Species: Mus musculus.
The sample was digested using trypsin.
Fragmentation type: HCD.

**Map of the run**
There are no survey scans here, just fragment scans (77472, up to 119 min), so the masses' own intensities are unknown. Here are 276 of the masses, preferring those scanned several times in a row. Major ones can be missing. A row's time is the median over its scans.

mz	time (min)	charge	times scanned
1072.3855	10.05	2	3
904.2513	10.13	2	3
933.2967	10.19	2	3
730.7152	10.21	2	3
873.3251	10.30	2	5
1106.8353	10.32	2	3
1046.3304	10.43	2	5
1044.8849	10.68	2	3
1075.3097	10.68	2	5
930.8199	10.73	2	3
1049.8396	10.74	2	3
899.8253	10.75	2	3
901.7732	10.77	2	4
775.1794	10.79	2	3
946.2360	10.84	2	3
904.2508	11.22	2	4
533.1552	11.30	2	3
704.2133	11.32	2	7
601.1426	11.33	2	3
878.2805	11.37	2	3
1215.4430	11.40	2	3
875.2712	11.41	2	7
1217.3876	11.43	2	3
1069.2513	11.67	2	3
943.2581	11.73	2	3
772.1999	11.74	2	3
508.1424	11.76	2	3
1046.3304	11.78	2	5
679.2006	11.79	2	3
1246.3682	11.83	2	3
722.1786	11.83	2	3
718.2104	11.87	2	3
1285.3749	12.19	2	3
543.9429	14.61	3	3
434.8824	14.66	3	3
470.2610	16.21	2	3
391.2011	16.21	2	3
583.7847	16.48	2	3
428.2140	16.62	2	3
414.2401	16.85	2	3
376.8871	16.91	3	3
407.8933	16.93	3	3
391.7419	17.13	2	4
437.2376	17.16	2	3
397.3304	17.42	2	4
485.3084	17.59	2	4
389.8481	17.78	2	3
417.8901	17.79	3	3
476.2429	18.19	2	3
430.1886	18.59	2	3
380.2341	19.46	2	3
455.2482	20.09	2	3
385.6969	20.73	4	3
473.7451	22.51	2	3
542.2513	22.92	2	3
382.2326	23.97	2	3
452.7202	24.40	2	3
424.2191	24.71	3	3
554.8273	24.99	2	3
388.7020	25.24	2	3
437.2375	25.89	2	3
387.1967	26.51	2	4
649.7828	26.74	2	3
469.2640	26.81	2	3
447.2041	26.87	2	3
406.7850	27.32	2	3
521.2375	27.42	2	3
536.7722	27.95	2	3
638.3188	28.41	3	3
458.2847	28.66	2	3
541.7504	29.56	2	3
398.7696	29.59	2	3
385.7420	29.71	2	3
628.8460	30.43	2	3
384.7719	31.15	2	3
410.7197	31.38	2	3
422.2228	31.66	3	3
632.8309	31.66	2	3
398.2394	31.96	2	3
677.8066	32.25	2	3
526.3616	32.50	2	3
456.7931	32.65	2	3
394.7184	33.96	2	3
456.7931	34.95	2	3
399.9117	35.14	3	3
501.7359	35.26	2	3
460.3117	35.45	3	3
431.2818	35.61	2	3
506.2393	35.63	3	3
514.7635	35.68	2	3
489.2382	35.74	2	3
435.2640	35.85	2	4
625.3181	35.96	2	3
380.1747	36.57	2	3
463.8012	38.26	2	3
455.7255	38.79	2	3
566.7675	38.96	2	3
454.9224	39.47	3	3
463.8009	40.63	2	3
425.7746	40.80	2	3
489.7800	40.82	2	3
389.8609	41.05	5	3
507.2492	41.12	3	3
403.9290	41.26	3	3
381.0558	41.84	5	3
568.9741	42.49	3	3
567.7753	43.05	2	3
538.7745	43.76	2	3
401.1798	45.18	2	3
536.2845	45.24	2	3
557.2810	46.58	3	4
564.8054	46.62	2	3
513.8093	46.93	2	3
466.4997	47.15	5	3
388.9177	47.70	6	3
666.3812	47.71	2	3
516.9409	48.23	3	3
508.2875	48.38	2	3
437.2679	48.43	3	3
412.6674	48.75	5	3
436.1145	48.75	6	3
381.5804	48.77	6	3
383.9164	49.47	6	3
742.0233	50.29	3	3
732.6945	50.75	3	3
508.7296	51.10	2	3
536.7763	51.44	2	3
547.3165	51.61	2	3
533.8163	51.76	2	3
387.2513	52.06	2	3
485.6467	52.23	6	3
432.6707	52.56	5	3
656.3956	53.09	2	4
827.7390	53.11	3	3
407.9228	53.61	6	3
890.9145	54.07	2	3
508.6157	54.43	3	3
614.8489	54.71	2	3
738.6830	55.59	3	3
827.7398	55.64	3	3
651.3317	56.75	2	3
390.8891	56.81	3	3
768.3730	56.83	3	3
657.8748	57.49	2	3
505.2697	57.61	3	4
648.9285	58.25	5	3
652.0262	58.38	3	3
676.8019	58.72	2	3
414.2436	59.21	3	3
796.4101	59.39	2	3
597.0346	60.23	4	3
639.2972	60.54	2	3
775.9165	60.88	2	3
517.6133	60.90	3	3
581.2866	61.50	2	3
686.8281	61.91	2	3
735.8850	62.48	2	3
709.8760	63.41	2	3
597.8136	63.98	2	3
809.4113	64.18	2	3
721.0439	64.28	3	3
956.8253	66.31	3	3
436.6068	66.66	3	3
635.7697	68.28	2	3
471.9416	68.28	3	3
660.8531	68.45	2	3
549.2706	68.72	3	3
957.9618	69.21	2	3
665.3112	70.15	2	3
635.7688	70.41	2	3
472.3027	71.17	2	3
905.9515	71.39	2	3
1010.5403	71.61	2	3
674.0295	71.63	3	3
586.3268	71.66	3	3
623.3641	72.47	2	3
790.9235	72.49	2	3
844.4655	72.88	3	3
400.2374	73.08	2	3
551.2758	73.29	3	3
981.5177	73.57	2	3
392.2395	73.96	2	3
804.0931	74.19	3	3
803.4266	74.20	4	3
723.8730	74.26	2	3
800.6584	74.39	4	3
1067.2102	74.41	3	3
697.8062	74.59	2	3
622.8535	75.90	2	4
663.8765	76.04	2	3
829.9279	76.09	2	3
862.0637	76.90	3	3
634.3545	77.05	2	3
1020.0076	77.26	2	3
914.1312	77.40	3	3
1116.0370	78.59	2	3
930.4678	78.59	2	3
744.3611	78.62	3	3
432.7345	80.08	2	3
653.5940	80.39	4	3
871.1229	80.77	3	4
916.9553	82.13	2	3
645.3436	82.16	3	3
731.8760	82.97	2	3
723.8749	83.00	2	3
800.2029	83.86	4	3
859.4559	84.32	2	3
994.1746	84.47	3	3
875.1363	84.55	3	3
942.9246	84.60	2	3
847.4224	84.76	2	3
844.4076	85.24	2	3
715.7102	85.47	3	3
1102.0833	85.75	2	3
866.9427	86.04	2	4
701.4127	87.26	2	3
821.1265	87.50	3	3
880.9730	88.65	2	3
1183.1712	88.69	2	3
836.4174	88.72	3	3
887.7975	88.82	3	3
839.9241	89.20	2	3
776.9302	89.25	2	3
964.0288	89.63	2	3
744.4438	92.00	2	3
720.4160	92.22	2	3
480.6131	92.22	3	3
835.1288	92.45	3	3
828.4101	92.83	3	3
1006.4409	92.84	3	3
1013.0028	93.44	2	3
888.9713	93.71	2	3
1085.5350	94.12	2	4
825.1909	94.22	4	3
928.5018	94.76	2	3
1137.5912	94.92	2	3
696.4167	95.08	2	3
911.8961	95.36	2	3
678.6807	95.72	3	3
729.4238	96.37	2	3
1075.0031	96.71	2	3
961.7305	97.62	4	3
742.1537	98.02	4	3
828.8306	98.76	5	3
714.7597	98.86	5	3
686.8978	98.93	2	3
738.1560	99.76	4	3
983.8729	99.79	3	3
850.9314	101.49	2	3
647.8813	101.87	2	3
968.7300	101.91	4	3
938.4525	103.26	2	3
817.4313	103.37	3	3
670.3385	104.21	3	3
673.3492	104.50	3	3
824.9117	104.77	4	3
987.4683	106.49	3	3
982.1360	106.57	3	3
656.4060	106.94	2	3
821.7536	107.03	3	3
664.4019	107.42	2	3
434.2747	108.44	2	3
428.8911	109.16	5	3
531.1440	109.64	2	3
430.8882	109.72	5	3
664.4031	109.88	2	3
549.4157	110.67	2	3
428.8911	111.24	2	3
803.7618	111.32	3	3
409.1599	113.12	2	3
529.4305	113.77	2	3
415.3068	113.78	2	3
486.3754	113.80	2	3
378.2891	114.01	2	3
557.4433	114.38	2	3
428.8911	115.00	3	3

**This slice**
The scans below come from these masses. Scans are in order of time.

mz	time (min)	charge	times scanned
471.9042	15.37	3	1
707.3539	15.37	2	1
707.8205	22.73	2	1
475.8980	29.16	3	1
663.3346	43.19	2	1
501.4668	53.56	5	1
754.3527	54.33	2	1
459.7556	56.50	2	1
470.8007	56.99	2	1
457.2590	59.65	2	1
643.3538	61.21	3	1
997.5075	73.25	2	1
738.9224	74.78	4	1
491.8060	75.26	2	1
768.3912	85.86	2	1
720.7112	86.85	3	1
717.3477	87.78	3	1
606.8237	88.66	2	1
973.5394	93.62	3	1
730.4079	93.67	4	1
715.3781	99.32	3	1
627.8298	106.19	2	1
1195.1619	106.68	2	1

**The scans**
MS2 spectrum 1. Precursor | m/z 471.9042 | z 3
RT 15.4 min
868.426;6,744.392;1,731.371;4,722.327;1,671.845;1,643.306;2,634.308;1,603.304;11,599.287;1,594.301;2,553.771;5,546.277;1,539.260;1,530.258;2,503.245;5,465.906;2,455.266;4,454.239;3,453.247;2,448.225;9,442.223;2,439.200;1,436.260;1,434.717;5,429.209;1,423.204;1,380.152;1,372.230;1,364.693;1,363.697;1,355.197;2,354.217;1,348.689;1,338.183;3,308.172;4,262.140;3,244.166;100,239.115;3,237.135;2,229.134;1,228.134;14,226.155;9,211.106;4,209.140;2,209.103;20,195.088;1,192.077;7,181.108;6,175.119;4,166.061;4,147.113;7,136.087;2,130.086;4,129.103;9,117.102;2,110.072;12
Interpretation: AHVTHHSRPEDK
Est. probability: 0.99
Fragment assignments:
imm(H): 110.072
y1-18: 129.103
y1-17: 130.086
y1: 147.113
a2: 181.108
b2: 209.103
y2: 262.140
b3: 308.172
HVT internal: 338.183
y7^2: 434.717
y11^3: 448.225
precursor-18^3: 465.906
y8^2: 503.245
b5: 546.277
y9^2: 553.771
y10-18^2: 594.301
y10^2: 603.304
y6: 731.371
y7: 868.426

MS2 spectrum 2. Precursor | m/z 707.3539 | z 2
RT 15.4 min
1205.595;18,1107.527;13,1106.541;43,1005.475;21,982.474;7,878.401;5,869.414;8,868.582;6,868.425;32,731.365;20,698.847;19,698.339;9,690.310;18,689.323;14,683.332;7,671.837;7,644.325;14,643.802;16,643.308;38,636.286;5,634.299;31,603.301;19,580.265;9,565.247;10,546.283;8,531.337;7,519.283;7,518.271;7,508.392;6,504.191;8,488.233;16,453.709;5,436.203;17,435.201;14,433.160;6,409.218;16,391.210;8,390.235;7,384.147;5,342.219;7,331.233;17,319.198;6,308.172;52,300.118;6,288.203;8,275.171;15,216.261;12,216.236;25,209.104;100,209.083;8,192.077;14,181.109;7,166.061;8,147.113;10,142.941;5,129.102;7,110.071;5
The same neutral mass as scan 1, at another charge and at about the same time. Recurring here: that scan's b2, b3, b5, y1, y6, y7 and y10^2.
Interpretation: AHVTHHSRPEDK
Est. probability: 0.99
Fragment assignments:
imm(H): 110.071
y1-18: 129.102
y1: 147.113
a2: 181.109
b2: 209.104
b3: 308.172
b4-18: 391.210
b4: 409.218
y4: 488.233
b5: 546.283
y10^2: 603.301
b11^2: 634.299
y5: 644.325
y11^2: 671.837
b6: 683.332
precursor-18^2: 698.339
precursor-17^2: 698.847
y6: 731.365
y7: 868.425
y8: 1005.475
y9: 1106.541
y10: 1205.595

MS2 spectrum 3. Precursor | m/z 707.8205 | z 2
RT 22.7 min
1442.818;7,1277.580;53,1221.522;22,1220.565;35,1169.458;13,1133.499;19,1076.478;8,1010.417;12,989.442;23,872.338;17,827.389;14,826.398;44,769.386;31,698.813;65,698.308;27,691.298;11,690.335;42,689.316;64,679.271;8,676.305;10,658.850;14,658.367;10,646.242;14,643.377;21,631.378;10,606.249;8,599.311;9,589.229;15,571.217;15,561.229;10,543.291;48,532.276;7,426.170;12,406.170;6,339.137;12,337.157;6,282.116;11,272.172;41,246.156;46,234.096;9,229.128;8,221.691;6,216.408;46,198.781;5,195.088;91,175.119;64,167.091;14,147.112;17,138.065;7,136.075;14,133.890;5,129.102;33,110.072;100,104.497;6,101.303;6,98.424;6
Interpretation: HGSGSYGPEPAEAR
Est. probability: 0.99
Fragment assignments:
imm(H): 110.072
imm(Y): 136.075
a2: 167.091
y1: 175.119
b2: 195.088
y2-17: 229.128
y2: 246.156
b3: 282.116
b4: 339.137
b5: 426.170
y5: 543.291
b6-18: 571.217
b6: 589.229
precursor-18^2: 698.813
y7: 769.386
y8: 826.398
b9: 872.338
y12: 1220.565
y13: 1277.580

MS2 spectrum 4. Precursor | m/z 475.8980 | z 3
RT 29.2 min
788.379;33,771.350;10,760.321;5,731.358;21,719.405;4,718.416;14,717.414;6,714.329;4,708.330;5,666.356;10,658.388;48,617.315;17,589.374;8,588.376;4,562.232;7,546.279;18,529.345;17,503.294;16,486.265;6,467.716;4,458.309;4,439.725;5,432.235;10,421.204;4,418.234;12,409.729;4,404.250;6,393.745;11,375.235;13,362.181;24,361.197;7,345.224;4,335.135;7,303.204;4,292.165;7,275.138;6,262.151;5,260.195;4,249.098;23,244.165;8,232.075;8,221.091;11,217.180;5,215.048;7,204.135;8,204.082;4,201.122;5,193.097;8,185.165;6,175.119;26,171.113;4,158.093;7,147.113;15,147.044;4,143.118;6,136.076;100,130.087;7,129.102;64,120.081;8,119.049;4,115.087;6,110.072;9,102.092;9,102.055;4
Interpretation: ERM(+15.99)EPTYQLSR
Est. probability: 0.99
Fragment assignments:
a1: 102.055
imm(Y): 136.076
y1-17: 158.093
y1: 175.119
y2: 262.151
y3: 375.235
y4-17: 486.265
y4: 503.294
b4: 562.232
y5: 666.356

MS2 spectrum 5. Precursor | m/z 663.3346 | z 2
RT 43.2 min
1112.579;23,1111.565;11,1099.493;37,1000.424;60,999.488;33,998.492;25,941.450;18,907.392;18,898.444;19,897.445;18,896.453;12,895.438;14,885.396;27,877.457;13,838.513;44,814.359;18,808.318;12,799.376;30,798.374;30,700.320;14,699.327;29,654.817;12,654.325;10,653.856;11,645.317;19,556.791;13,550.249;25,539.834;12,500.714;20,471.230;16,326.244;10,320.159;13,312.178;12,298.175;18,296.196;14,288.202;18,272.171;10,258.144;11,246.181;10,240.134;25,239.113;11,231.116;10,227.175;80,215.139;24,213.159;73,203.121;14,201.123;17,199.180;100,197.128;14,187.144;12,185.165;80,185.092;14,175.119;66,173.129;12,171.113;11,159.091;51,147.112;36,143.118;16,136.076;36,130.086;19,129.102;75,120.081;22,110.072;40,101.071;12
Interpretation: LLVDADNC(+57.02)LHR
Est. probability: 0.99
Fragment assignments:
imm(H): 110.072
y1: 175.119
a2: 199.180
b2: 227.175
y2: 312.178
b3: 326.244
y8^2: 500.714
y9^2: 550.249
precursor-18^2: 654.325
precursor-17^2: 654.817
y5: 699.327
y6: 814.359
y7: 885.396
y8: 1000.424
y9: 1099.493
Likely interfering peptide: IVITVVEEHER (2+), giving b2 213.159, y6 798.374, y7 897.445, y8 998.492, y9 1111.565

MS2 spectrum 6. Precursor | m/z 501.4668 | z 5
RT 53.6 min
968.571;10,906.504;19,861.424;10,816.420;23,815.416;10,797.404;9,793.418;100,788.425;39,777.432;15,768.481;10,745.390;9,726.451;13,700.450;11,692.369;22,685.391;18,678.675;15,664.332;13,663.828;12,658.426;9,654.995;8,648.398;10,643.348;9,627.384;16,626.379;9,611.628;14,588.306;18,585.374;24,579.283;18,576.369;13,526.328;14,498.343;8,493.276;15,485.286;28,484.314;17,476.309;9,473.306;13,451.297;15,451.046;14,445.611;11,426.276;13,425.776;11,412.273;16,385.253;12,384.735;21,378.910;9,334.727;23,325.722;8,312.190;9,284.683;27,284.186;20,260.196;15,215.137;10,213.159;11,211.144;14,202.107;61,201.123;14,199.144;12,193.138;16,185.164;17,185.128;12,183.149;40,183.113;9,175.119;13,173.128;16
Interpretation: VTAVVALQEGHSLSHGDLKEWAR
Est. probability: 0.60
Fragment assignments:
a2: 173.128
y1: 175.119
b2-18: 183.113
b2: 201.123
b12-17^2: 588.306
y17^3: 654.995
y18^3: 678.675
y15^2: 861.424

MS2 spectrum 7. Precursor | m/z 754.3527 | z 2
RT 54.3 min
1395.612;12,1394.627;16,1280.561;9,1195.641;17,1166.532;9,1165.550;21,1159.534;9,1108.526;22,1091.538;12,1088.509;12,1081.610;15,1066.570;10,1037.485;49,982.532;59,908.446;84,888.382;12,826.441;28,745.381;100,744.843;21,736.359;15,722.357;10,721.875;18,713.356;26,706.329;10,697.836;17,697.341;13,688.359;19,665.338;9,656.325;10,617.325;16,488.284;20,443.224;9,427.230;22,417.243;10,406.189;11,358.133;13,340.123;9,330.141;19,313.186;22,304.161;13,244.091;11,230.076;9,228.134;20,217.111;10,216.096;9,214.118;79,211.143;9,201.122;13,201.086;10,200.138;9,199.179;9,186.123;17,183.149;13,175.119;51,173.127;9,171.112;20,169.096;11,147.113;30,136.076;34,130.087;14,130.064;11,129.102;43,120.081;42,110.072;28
Interpretation: IGGDGAEYGAEALER
Est. probability: 0.99
Fragment assignments:
imm(Y): 136.076
b2: 171.112
y1: 175.119
a3: 200.138
b3: 228.134
GGD internal: 230.076
DGA internal: 244.091
y2: 304.161
y3: 417.243
y4: 488.284
y5: 617.325
y6: 688.359
y7: 745.381
y8: 908.446
y9: 1037.485
y10: 1108.526
y11: 1165.550
y12: 1280.561
y14: 1394.627

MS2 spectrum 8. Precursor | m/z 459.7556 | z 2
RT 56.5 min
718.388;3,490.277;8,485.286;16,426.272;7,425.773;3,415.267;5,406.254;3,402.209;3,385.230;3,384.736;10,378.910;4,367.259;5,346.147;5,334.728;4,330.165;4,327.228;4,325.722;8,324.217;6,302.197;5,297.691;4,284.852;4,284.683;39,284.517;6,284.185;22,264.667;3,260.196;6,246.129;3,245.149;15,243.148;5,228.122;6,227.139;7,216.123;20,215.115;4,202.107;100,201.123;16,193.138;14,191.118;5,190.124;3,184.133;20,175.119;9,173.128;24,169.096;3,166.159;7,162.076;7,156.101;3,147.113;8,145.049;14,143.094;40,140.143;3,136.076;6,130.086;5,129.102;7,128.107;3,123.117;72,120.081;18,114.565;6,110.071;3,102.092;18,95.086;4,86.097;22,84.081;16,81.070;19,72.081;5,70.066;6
Interpretation: no confident match

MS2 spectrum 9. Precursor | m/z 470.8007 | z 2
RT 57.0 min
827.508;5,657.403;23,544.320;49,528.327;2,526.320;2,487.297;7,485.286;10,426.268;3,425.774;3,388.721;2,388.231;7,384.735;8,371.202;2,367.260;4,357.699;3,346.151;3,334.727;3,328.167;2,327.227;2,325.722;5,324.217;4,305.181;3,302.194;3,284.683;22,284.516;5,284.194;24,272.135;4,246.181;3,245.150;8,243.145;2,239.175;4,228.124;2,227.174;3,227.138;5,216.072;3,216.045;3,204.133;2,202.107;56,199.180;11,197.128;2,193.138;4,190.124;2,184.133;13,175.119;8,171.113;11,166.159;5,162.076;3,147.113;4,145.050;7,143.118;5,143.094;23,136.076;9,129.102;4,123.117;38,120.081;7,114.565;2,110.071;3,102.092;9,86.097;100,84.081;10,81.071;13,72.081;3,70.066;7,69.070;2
Interpretation: LGIIGVVNR
Est. probability: 0.99
Fragment assignments:
imm(V): 72.081
imm(L/I): 86.097
a2: 143.118
b2: 171.113
y1: 175.119
II-28 internal: 199.180
II internal: 227.174
y2-17: 272.135
b3: 284.194
y3-17: 371.202
y3: 388.231
y4: 487.297
y5: 544.320
y6: 657.403
y8: 827.508

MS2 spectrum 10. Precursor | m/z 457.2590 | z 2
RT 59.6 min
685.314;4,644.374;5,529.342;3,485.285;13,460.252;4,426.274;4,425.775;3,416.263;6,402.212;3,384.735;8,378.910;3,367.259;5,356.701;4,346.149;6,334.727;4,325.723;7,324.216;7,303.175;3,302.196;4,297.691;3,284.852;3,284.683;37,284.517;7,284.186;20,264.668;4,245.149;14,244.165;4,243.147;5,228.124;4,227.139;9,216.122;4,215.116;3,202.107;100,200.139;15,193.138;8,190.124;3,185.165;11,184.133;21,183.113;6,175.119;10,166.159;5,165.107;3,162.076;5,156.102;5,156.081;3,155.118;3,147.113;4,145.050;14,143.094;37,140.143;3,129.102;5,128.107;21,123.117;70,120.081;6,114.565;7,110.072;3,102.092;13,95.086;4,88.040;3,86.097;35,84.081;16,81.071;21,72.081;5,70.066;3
Interpretation: (+42.01)-LNDLIQR
Est. probability: 0.40
Fragment assignments:
imm(L/I): 86.097
imm(D): 88.040
a1: 128.107
b1: 156.102
y1: 175.119
y2: 303.175
y3: 416.263
y4: 529.342
y5: 644.374

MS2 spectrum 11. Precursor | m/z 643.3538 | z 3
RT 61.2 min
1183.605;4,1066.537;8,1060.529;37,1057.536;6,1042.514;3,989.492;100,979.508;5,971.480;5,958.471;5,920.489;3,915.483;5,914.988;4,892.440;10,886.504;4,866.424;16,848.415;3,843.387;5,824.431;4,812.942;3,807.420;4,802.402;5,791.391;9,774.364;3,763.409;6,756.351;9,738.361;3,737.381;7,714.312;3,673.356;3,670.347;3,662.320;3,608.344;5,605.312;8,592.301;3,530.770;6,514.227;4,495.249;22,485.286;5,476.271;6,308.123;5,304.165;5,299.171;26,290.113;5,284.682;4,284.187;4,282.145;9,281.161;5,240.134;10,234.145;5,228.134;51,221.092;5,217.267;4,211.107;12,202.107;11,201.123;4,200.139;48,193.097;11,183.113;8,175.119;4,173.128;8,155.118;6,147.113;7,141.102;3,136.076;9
Interpretation: VGFVTYNKVLHFYNVK
Est. probability: 0.90
Fragment assignments:
imm(Y): 136.076
y1: 147.113
b3: 304.165
y5: 670.347
y12^2: 763.409
y6: 807.420
y13^2: 812.942
b8-17: 892.440
y15^2: 914.988
y15^2+i: 915.483
y7: 920.489
Likely interfering peptide: NLAPTWEELSK (2+), giving b2 228.134, y2 234.145, b3 299.171, y4 476.271, y5 605.312, y6 791.391, y8 989.492, y9 1060.529

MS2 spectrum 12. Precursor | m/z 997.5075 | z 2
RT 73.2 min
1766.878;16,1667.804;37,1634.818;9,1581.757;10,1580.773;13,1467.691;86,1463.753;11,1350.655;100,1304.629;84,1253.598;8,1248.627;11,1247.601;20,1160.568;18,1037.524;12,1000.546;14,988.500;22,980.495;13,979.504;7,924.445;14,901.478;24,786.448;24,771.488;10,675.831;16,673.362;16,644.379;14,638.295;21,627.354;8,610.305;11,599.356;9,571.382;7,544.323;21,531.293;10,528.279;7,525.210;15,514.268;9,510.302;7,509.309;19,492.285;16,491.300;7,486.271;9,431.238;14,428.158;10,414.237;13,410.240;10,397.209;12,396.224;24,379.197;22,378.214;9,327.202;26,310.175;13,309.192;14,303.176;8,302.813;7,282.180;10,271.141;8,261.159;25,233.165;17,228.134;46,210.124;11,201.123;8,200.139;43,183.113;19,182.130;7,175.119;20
Interpretation: QVVSIYGSC(+57.02)VDLELQQR
Est. probability: 0.99
Fragment assignments:
y1: 175.119
SI-18 internal: 183.113
a2: 200.139
SI internal: 201.123
b2-18: 210.124
b2: 228.134
y2: 303.176
b3-18: 309.192
b3-17: 310.175
b3: 327.202
b4-18: 396.224
b4-17: 397.209
b4: 414.237
y3: 431.238
b5-18: 509.309
y4: 544.323
y5: 673.362
y6: 786.448
y7: 901.478
precursor-18^2: 988.500
y8: 1000.546
y9: 1160.568
y10: 1247.601
y11: 1304.629
y12: 1467.691
y13: 1580.773
y14: 1667.804
y15: 1766.878

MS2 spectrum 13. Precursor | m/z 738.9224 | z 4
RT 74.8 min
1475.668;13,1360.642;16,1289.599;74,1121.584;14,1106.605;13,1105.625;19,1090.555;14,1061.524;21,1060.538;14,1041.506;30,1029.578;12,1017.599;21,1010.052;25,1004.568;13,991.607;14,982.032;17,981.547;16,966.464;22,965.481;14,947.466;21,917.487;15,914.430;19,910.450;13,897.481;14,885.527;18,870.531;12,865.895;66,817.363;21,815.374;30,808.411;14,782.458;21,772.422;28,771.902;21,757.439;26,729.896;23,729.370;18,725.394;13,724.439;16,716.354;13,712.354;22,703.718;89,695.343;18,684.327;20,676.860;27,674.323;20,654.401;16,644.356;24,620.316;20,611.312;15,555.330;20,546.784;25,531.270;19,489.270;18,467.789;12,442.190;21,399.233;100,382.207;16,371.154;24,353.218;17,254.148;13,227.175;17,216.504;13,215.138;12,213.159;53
Interpretation: RGIEVVQLNLSRPIEEQGPLDVIIHK
Est. probability: 0.90
Fragment assignments:
y8^2: 467.789
b5: 555.330
b6: 654.401
y6: 724.439
b7: 782.458
b17^2: 981.547
y9: 991.607
b18^2: 1010.052
y18^2: 1029.578
b20-17^2: 1106.605

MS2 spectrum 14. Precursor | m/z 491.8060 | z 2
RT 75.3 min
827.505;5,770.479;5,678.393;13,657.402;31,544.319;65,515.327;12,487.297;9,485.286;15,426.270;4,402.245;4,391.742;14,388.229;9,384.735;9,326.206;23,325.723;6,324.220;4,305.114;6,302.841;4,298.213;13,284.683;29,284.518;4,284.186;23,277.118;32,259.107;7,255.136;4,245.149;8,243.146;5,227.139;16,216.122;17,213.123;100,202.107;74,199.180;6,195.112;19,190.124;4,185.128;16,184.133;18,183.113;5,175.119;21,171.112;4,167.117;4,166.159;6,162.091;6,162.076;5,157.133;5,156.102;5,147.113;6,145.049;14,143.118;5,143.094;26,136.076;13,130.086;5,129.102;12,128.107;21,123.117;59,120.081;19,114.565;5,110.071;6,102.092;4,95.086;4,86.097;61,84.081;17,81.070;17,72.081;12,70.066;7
Against scan 9, the neutral mass is about 42.01 Da heavier. The peaks in common include scan 9's y1, y3, y4, y5, y6 and y8. Moved by the same mass: that scan's b2 to 213.123, b3 to 326.206.
Interpretation: (+42.01)-LGIIGVVNR
Est. probability: 0.85
Fragment assignments:
imm(V): 72.081
imm(L/I): 86.097
a1: 128.107
GI-28 internal: 143.118
b1: 156.102
GI internal: 171.112
y1: 175.119
a2: 185.128
b2-18: 195.112
b2: 213.123
a3: 298.213
b3: 326.206
y3: 388.229
y4: 487.297
y5: 544.319
y6: 657.402
y7: 770.479
y8: 827.505

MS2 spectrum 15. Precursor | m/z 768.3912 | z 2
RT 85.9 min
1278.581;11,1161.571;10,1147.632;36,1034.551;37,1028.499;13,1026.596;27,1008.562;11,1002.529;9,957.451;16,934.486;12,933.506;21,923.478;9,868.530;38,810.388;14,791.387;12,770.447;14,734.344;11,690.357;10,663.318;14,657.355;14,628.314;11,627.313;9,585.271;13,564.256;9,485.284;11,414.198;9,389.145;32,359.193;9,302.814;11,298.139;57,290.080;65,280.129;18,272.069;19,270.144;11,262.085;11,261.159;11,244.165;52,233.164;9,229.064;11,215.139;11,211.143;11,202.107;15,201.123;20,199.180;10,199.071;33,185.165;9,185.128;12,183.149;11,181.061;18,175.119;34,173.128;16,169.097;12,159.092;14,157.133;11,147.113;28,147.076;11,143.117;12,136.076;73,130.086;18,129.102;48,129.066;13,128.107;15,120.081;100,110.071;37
Interpretation: (+42.01)-SC(+57.02)VITYLAQVDPK
Est. probability: 0.85
Fragment assignments:
y1-18: 129.102
y1-17: 130.086
imm(Y): 136.076
y1: 147.113
y2: 244.165
a2: 262.085
b2-18: 272.069
b2: 290.080
y3: 359.193
b3: 389.145
AQVD internal: 414.198
b5-18: 585.271
y6: 657.355
y7: 770.447
y8: 933.506
y9: 1034.551
y10: 1147.632

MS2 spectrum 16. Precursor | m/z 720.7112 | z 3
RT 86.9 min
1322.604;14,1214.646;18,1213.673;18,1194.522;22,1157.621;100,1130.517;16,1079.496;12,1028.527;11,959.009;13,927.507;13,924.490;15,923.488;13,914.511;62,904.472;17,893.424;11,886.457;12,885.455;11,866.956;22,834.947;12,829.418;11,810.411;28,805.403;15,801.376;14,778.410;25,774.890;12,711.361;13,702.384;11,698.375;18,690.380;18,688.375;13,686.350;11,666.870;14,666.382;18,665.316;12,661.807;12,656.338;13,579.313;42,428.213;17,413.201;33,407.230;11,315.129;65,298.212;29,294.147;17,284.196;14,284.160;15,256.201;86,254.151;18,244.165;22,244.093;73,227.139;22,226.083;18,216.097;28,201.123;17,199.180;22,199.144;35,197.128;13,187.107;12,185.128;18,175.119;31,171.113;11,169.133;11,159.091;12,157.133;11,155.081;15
Interpretation: NEALIALLKDGEDLEELM(+15.99)K
Est. probability: 0.99
Fragment assignments:
a2: 216.097
b2-18: 226.083
b2: 244.093
y2: 294.147
ALI internal: 298.212
b3: 315.129
y3: 407.230
b4: 428.213
y11^2: 661.807
y5: 665.316
y13^2: 774.890
y6: 778.410
y14^2: 810.411
y15^2: 866.956
y7: 893.424
y16^2: 923.488
y17^2: 959.009
y9: 1079.496
y10-64: 1130.517
y10: 1194.522
y11: 1322.604

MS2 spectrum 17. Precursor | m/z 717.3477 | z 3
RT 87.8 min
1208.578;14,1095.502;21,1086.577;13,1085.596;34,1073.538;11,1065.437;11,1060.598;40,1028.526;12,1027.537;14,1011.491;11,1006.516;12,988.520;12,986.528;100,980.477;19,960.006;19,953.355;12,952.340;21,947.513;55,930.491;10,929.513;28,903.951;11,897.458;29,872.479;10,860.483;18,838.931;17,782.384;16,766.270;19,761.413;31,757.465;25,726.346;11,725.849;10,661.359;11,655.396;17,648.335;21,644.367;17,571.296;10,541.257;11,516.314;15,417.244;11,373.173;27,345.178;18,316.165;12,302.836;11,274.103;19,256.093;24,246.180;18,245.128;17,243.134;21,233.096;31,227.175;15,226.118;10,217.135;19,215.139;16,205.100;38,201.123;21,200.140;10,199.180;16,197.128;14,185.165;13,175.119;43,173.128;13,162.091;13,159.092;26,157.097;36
Interpretation: MVM(+15.99)ESGDWLVGGDLQVLER
Est. probability: 0.65
Other contenders: M(+15.99)VMESGDWLVGGDLQVLER (prob. 0.35)
Fragment assignments (top candidate):
imm(W): 159.092
y1: 175.119
y3: 417.244
y4: 516.314
y5: 644.367
y6: 757.465
b7: 766.270
y7: 872.479
y8: 929.513
b8: 952.340
y9: 986.528
b9: 1065.437
y10: 1085.596
Likely interfering peptide: DTGVISVLTSGLDR (2+), giving b3 274.103, b4 373.173, y6 648.335, y7 761.413, y8 860.483, y9 947.513, y10 1060.598

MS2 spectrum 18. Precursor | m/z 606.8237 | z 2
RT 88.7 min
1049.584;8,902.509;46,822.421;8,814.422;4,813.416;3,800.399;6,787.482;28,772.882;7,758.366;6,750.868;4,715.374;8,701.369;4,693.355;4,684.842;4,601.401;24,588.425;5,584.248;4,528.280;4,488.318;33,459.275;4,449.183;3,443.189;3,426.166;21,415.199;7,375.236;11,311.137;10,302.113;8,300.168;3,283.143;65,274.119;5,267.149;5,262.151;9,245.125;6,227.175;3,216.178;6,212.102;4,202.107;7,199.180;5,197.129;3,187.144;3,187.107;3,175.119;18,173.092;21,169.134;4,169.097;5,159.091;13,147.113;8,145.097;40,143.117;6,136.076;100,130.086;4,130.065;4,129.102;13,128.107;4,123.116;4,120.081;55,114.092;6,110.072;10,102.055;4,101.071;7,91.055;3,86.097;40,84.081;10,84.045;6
Interpretation: YFDWILISR
Est. probability: 0.99
Fragment assignments:
imm(L/I): 86.097
imm(F): 120.081
imm(Y): 136.076
imm(W): 159.091
y1: 175.119
IL-28 internal: 199.180
IL internal: 227.175
y2-17: 245.125
y2: 262.151
DW-28 internal: 274.119
a2: 283.143
WI internal: 300.168
DW internal: 302.113
b2: 311.137
y3: 375.236
DWI internal: 415.199
b3: 426.166
FDW internal: 449.183
y4: 488.318
DWIL internal: 528.280
y5: 601.401
y6: 787.482
y7: 902.509
y8: 1049.584

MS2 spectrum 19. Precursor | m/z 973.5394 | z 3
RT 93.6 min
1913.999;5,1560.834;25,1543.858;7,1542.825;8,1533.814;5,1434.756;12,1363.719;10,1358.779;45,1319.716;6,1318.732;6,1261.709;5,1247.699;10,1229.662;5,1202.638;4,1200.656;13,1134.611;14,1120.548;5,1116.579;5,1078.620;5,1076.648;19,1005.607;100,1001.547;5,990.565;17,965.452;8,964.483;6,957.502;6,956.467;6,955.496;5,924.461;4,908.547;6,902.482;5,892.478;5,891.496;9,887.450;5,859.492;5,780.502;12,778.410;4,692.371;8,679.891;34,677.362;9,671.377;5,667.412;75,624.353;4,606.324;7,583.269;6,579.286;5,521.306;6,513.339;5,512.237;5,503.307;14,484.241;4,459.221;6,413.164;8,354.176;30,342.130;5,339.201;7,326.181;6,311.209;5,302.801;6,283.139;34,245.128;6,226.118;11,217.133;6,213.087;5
Interpretation: GPPPSGIATLVSGIAGGGAPGQAPGALPGPGLVK
Est. probability: 0.99
Fragment assignments:
GAP internal: 226.118
PGQ internal: 283.139
PGAL internal: 339.201
APGQ internal: 354.176
y11^2: 503.307
y5: 513.339
PGPGLV internal: 521.306
b7: 606.324
y7: 667.412
y15-17^2: 671.377
b8: 677.362
y15^2: 679.891
b9: 778.410
y8: 780.502
b10: 891.496
y10: 908.547
b11: 990.565
y11: 1005.607
y12: 1076.648
b13: 1134.611
b14: 1247.699
b15: 1318.732
y15: 1358.779
b19-18: 1542.825
y18: 1543.858
b19: 1560.834
b23: 1913.999

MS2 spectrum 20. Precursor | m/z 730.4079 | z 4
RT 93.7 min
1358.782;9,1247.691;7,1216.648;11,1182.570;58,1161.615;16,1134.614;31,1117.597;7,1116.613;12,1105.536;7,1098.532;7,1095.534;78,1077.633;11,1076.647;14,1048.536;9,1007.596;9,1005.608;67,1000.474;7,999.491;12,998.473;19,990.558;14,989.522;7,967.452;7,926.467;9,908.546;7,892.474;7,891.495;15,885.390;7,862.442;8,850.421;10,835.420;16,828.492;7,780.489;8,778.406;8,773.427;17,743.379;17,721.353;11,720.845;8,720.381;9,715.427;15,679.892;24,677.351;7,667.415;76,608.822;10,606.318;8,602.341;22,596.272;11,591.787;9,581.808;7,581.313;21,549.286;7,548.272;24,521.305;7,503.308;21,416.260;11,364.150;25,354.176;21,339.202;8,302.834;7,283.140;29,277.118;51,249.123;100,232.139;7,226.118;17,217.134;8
The same neutral mass as scan 19, in a different charge state and at about the same time. Recurring here: scan 19's y7, y8, y10, y11, y11^2, y12, y15 and y15^2.
Interpretation: GPPPSGIATLVSGIAGGGAPGQAPGALPGPGLVK
Est. probability: 0.90
Fragment assignments:
GAP internal: 226.118
PGQ internal: 283.140
PGAL internal: 339.202
APGQ internal: 354.176
y11^2: 503.308
PGPGLV internal: 521.305
b7: 606.318
y7: 667.415
b8: 677.351
y15^2: 679.892
b9: 778.406
y8: 780.489
b10: 891.495
y10: 908.546
b11: 990.558
y11: 1005.608
y12: 1076.647
b13-18: 1116.613
b13: 1134.614
b14: 1247.691
y15: 1358.782

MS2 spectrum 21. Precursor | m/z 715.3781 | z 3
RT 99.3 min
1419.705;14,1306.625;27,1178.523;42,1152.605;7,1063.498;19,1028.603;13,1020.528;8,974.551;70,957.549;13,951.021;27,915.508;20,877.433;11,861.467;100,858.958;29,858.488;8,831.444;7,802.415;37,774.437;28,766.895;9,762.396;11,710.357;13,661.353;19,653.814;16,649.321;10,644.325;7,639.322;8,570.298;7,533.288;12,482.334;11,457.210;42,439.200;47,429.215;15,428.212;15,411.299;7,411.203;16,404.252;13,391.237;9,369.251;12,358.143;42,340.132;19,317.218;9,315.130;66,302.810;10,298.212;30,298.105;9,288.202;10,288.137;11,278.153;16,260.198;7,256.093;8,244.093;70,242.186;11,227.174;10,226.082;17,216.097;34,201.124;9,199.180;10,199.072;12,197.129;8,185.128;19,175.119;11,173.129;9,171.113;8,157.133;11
Against scan 16, the neutral mass is about 16.00 Da lighter. The peaks in common include that scan's b2, b3 and b4. Shifted by that mass: scan 16's y2 to 278.153, y3 to 391.237, y5 to 649.321, y7 to 877.433, y9 to 1063.498.
Interpretation: NEALIALLKDGEDLEELMK
Est. probability: 0.99
Fragment assignments:
AL-28 internal: 157.133
AL internal: 185.128
LI-28 internal: 199.180
a2: 216.097
b2-18: 226.082
LI internal: 227.174
LK internal: 242.186
b2: 244.093
y2: 278.153
b3-17: 298.105
ALI internal: 298.212
b3: 315.130
ALIA internal: 369.251
y3: 391.237
LIAL internal: 411.299
b4: 428.212
y5: 649.321
y11^2: 653.814
y12^2: 710.357
y13^2: 766.895
y14^2: 802.415
y15^2: 858.958
y7: 877.433
y17^2: 951.021
y9: 1063.498
y10: 1178.523
y11: 1306.625
y12: 1419.705

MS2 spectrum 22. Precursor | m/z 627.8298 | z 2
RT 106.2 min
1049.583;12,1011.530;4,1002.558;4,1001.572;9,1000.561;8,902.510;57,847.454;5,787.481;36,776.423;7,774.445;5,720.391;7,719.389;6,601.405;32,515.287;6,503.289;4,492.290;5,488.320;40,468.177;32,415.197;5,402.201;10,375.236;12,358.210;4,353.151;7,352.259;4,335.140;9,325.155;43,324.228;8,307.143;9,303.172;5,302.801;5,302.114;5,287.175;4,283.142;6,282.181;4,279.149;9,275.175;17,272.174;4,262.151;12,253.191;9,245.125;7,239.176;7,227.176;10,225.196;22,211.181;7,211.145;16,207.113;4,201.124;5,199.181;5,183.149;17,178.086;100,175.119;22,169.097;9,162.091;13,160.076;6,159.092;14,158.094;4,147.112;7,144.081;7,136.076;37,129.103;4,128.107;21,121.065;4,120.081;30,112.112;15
Relative to scan 18, this peptide measures about 42.01 Da heavier. The peaks in common include that scan's y1, y2, y3, y4, y5, y6, y7 and y8. Shifted by that mass: that scan's b2 to 353.151, b3 to 468.177.
Interpretation: (+42.01)-YFDWILISR
Est. probability: 0.90
Fragment assignments:
imm(F): 120.081
imm(Y): 136.076
y1-17: 158.094
imm(W): 159.092
y1: 175.119
a1: 178.086
IL-28 internal: 199.181
IS internal: 201.124
IL internal: 227.176
y2-17: 245.125
y2: 262.151
DW internal: 302.114
a2: 325.155
b2-18: 335.140
b2: 353.151
y3-17: 358.210
y3: 375.236
DWI internal: 415.197
b3: 468.177
y4: 488.320
y5: 601.405
y6: 787.481
y7: 902.510
y8: 1049.583

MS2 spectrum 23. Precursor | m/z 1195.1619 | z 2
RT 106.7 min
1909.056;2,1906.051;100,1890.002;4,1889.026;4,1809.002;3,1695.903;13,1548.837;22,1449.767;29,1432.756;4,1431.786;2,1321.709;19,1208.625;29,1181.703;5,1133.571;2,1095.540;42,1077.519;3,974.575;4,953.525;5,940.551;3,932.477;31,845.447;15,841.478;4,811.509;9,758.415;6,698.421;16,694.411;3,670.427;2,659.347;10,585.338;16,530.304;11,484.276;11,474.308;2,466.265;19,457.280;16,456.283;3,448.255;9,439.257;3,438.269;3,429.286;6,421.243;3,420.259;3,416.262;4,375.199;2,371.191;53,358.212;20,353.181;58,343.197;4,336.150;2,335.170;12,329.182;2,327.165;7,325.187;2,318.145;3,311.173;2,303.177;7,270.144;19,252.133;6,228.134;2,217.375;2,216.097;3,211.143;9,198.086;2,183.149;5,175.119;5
Interpretation: (+42.01)-LNTIPLFVQLLYSSVENIQR
Est. probability: 0.85
Fragment assignments:
y1: 175.119
IP-28 internal: 183.149
NT-18 internal: 198.086
IP internal: 211.143
NT internal: 216.097
VQ internal: 228.134
b2-18: 252.133
b2: 270.144
y2: 303.177
NTI-18 internal: 311.173
NTI internal: 329.182
a3: 343.197
b3-18: 353.181
PLF internal: 358.212
b3: 371.191
FVQ internal: 375.199
y3: 416.262
a4: 456.283
PLFV internal: 457.280
b4-18: 466.265
b4: 484.276
y4: 530.304
PLFVQ internal: 585.338
y5: 659.347
b6: 694.411
PLFVQL internal: 698.421
y6: 758.415
b7: 841.478
y7: 845.447
y8: 932.477
b8: 940.551
y16^2: 953.525
y9: 1095.540
y10: 1208.625
y11: 1321.709
y12: 1449.767
y13: 1548.837
y14: 1695.903
y15: 1809.002
y16-17: 1889.026
y16: 1906.051

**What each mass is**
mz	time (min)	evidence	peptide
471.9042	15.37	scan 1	AHVTHHSRPEDK
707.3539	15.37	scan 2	AHVTHHSRPEDK
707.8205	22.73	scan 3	HGSGSYGPEPAEAR
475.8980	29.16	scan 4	ERM(+15.99)EPTYQLSR
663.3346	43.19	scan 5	LLVDADNC(+57.02)LHR
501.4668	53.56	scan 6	VTAVVALQEGHSLSHGDLKEWAR (uncertain)
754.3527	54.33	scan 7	IGGDGAEYGAEALER
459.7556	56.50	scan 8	unknown
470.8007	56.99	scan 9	LGIIGVVNR
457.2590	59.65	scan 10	(+42.01)-LNDLIQR (only a guess)
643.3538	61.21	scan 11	VGFVTYNKVLHFYNVK
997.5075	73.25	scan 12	QVVSIYGSC(+57.02)VDLELQQR
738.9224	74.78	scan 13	RGIEVVQLNLSRPIEEQGPLDVIIHK
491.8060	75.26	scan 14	(+42.01)-LGIIGVVNR
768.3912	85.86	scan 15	(+42.01)-SC(+57.02)VITYLAQVDPK
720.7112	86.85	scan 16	NEALIALLKDGEDLEELM(+15.99)K
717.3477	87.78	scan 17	MVM(+15.99)ESGDWLVGGDLQVLER (site uncertain)
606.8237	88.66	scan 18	YFDWILISR
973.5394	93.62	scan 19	GPPPSGIATLVSGIAGGGAPGQAPGALPGPGLVK
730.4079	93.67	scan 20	GPPPSGIATLVSGIAGGGAPGQAPGALPGPGLVK
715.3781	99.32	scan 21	NEALIALLKDGEDLEELMK
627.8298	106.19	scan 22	(+42.01)-YFDWILISR
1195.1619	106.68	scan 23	(+42.01)-LNTIPLFVQLLYSSVENIQR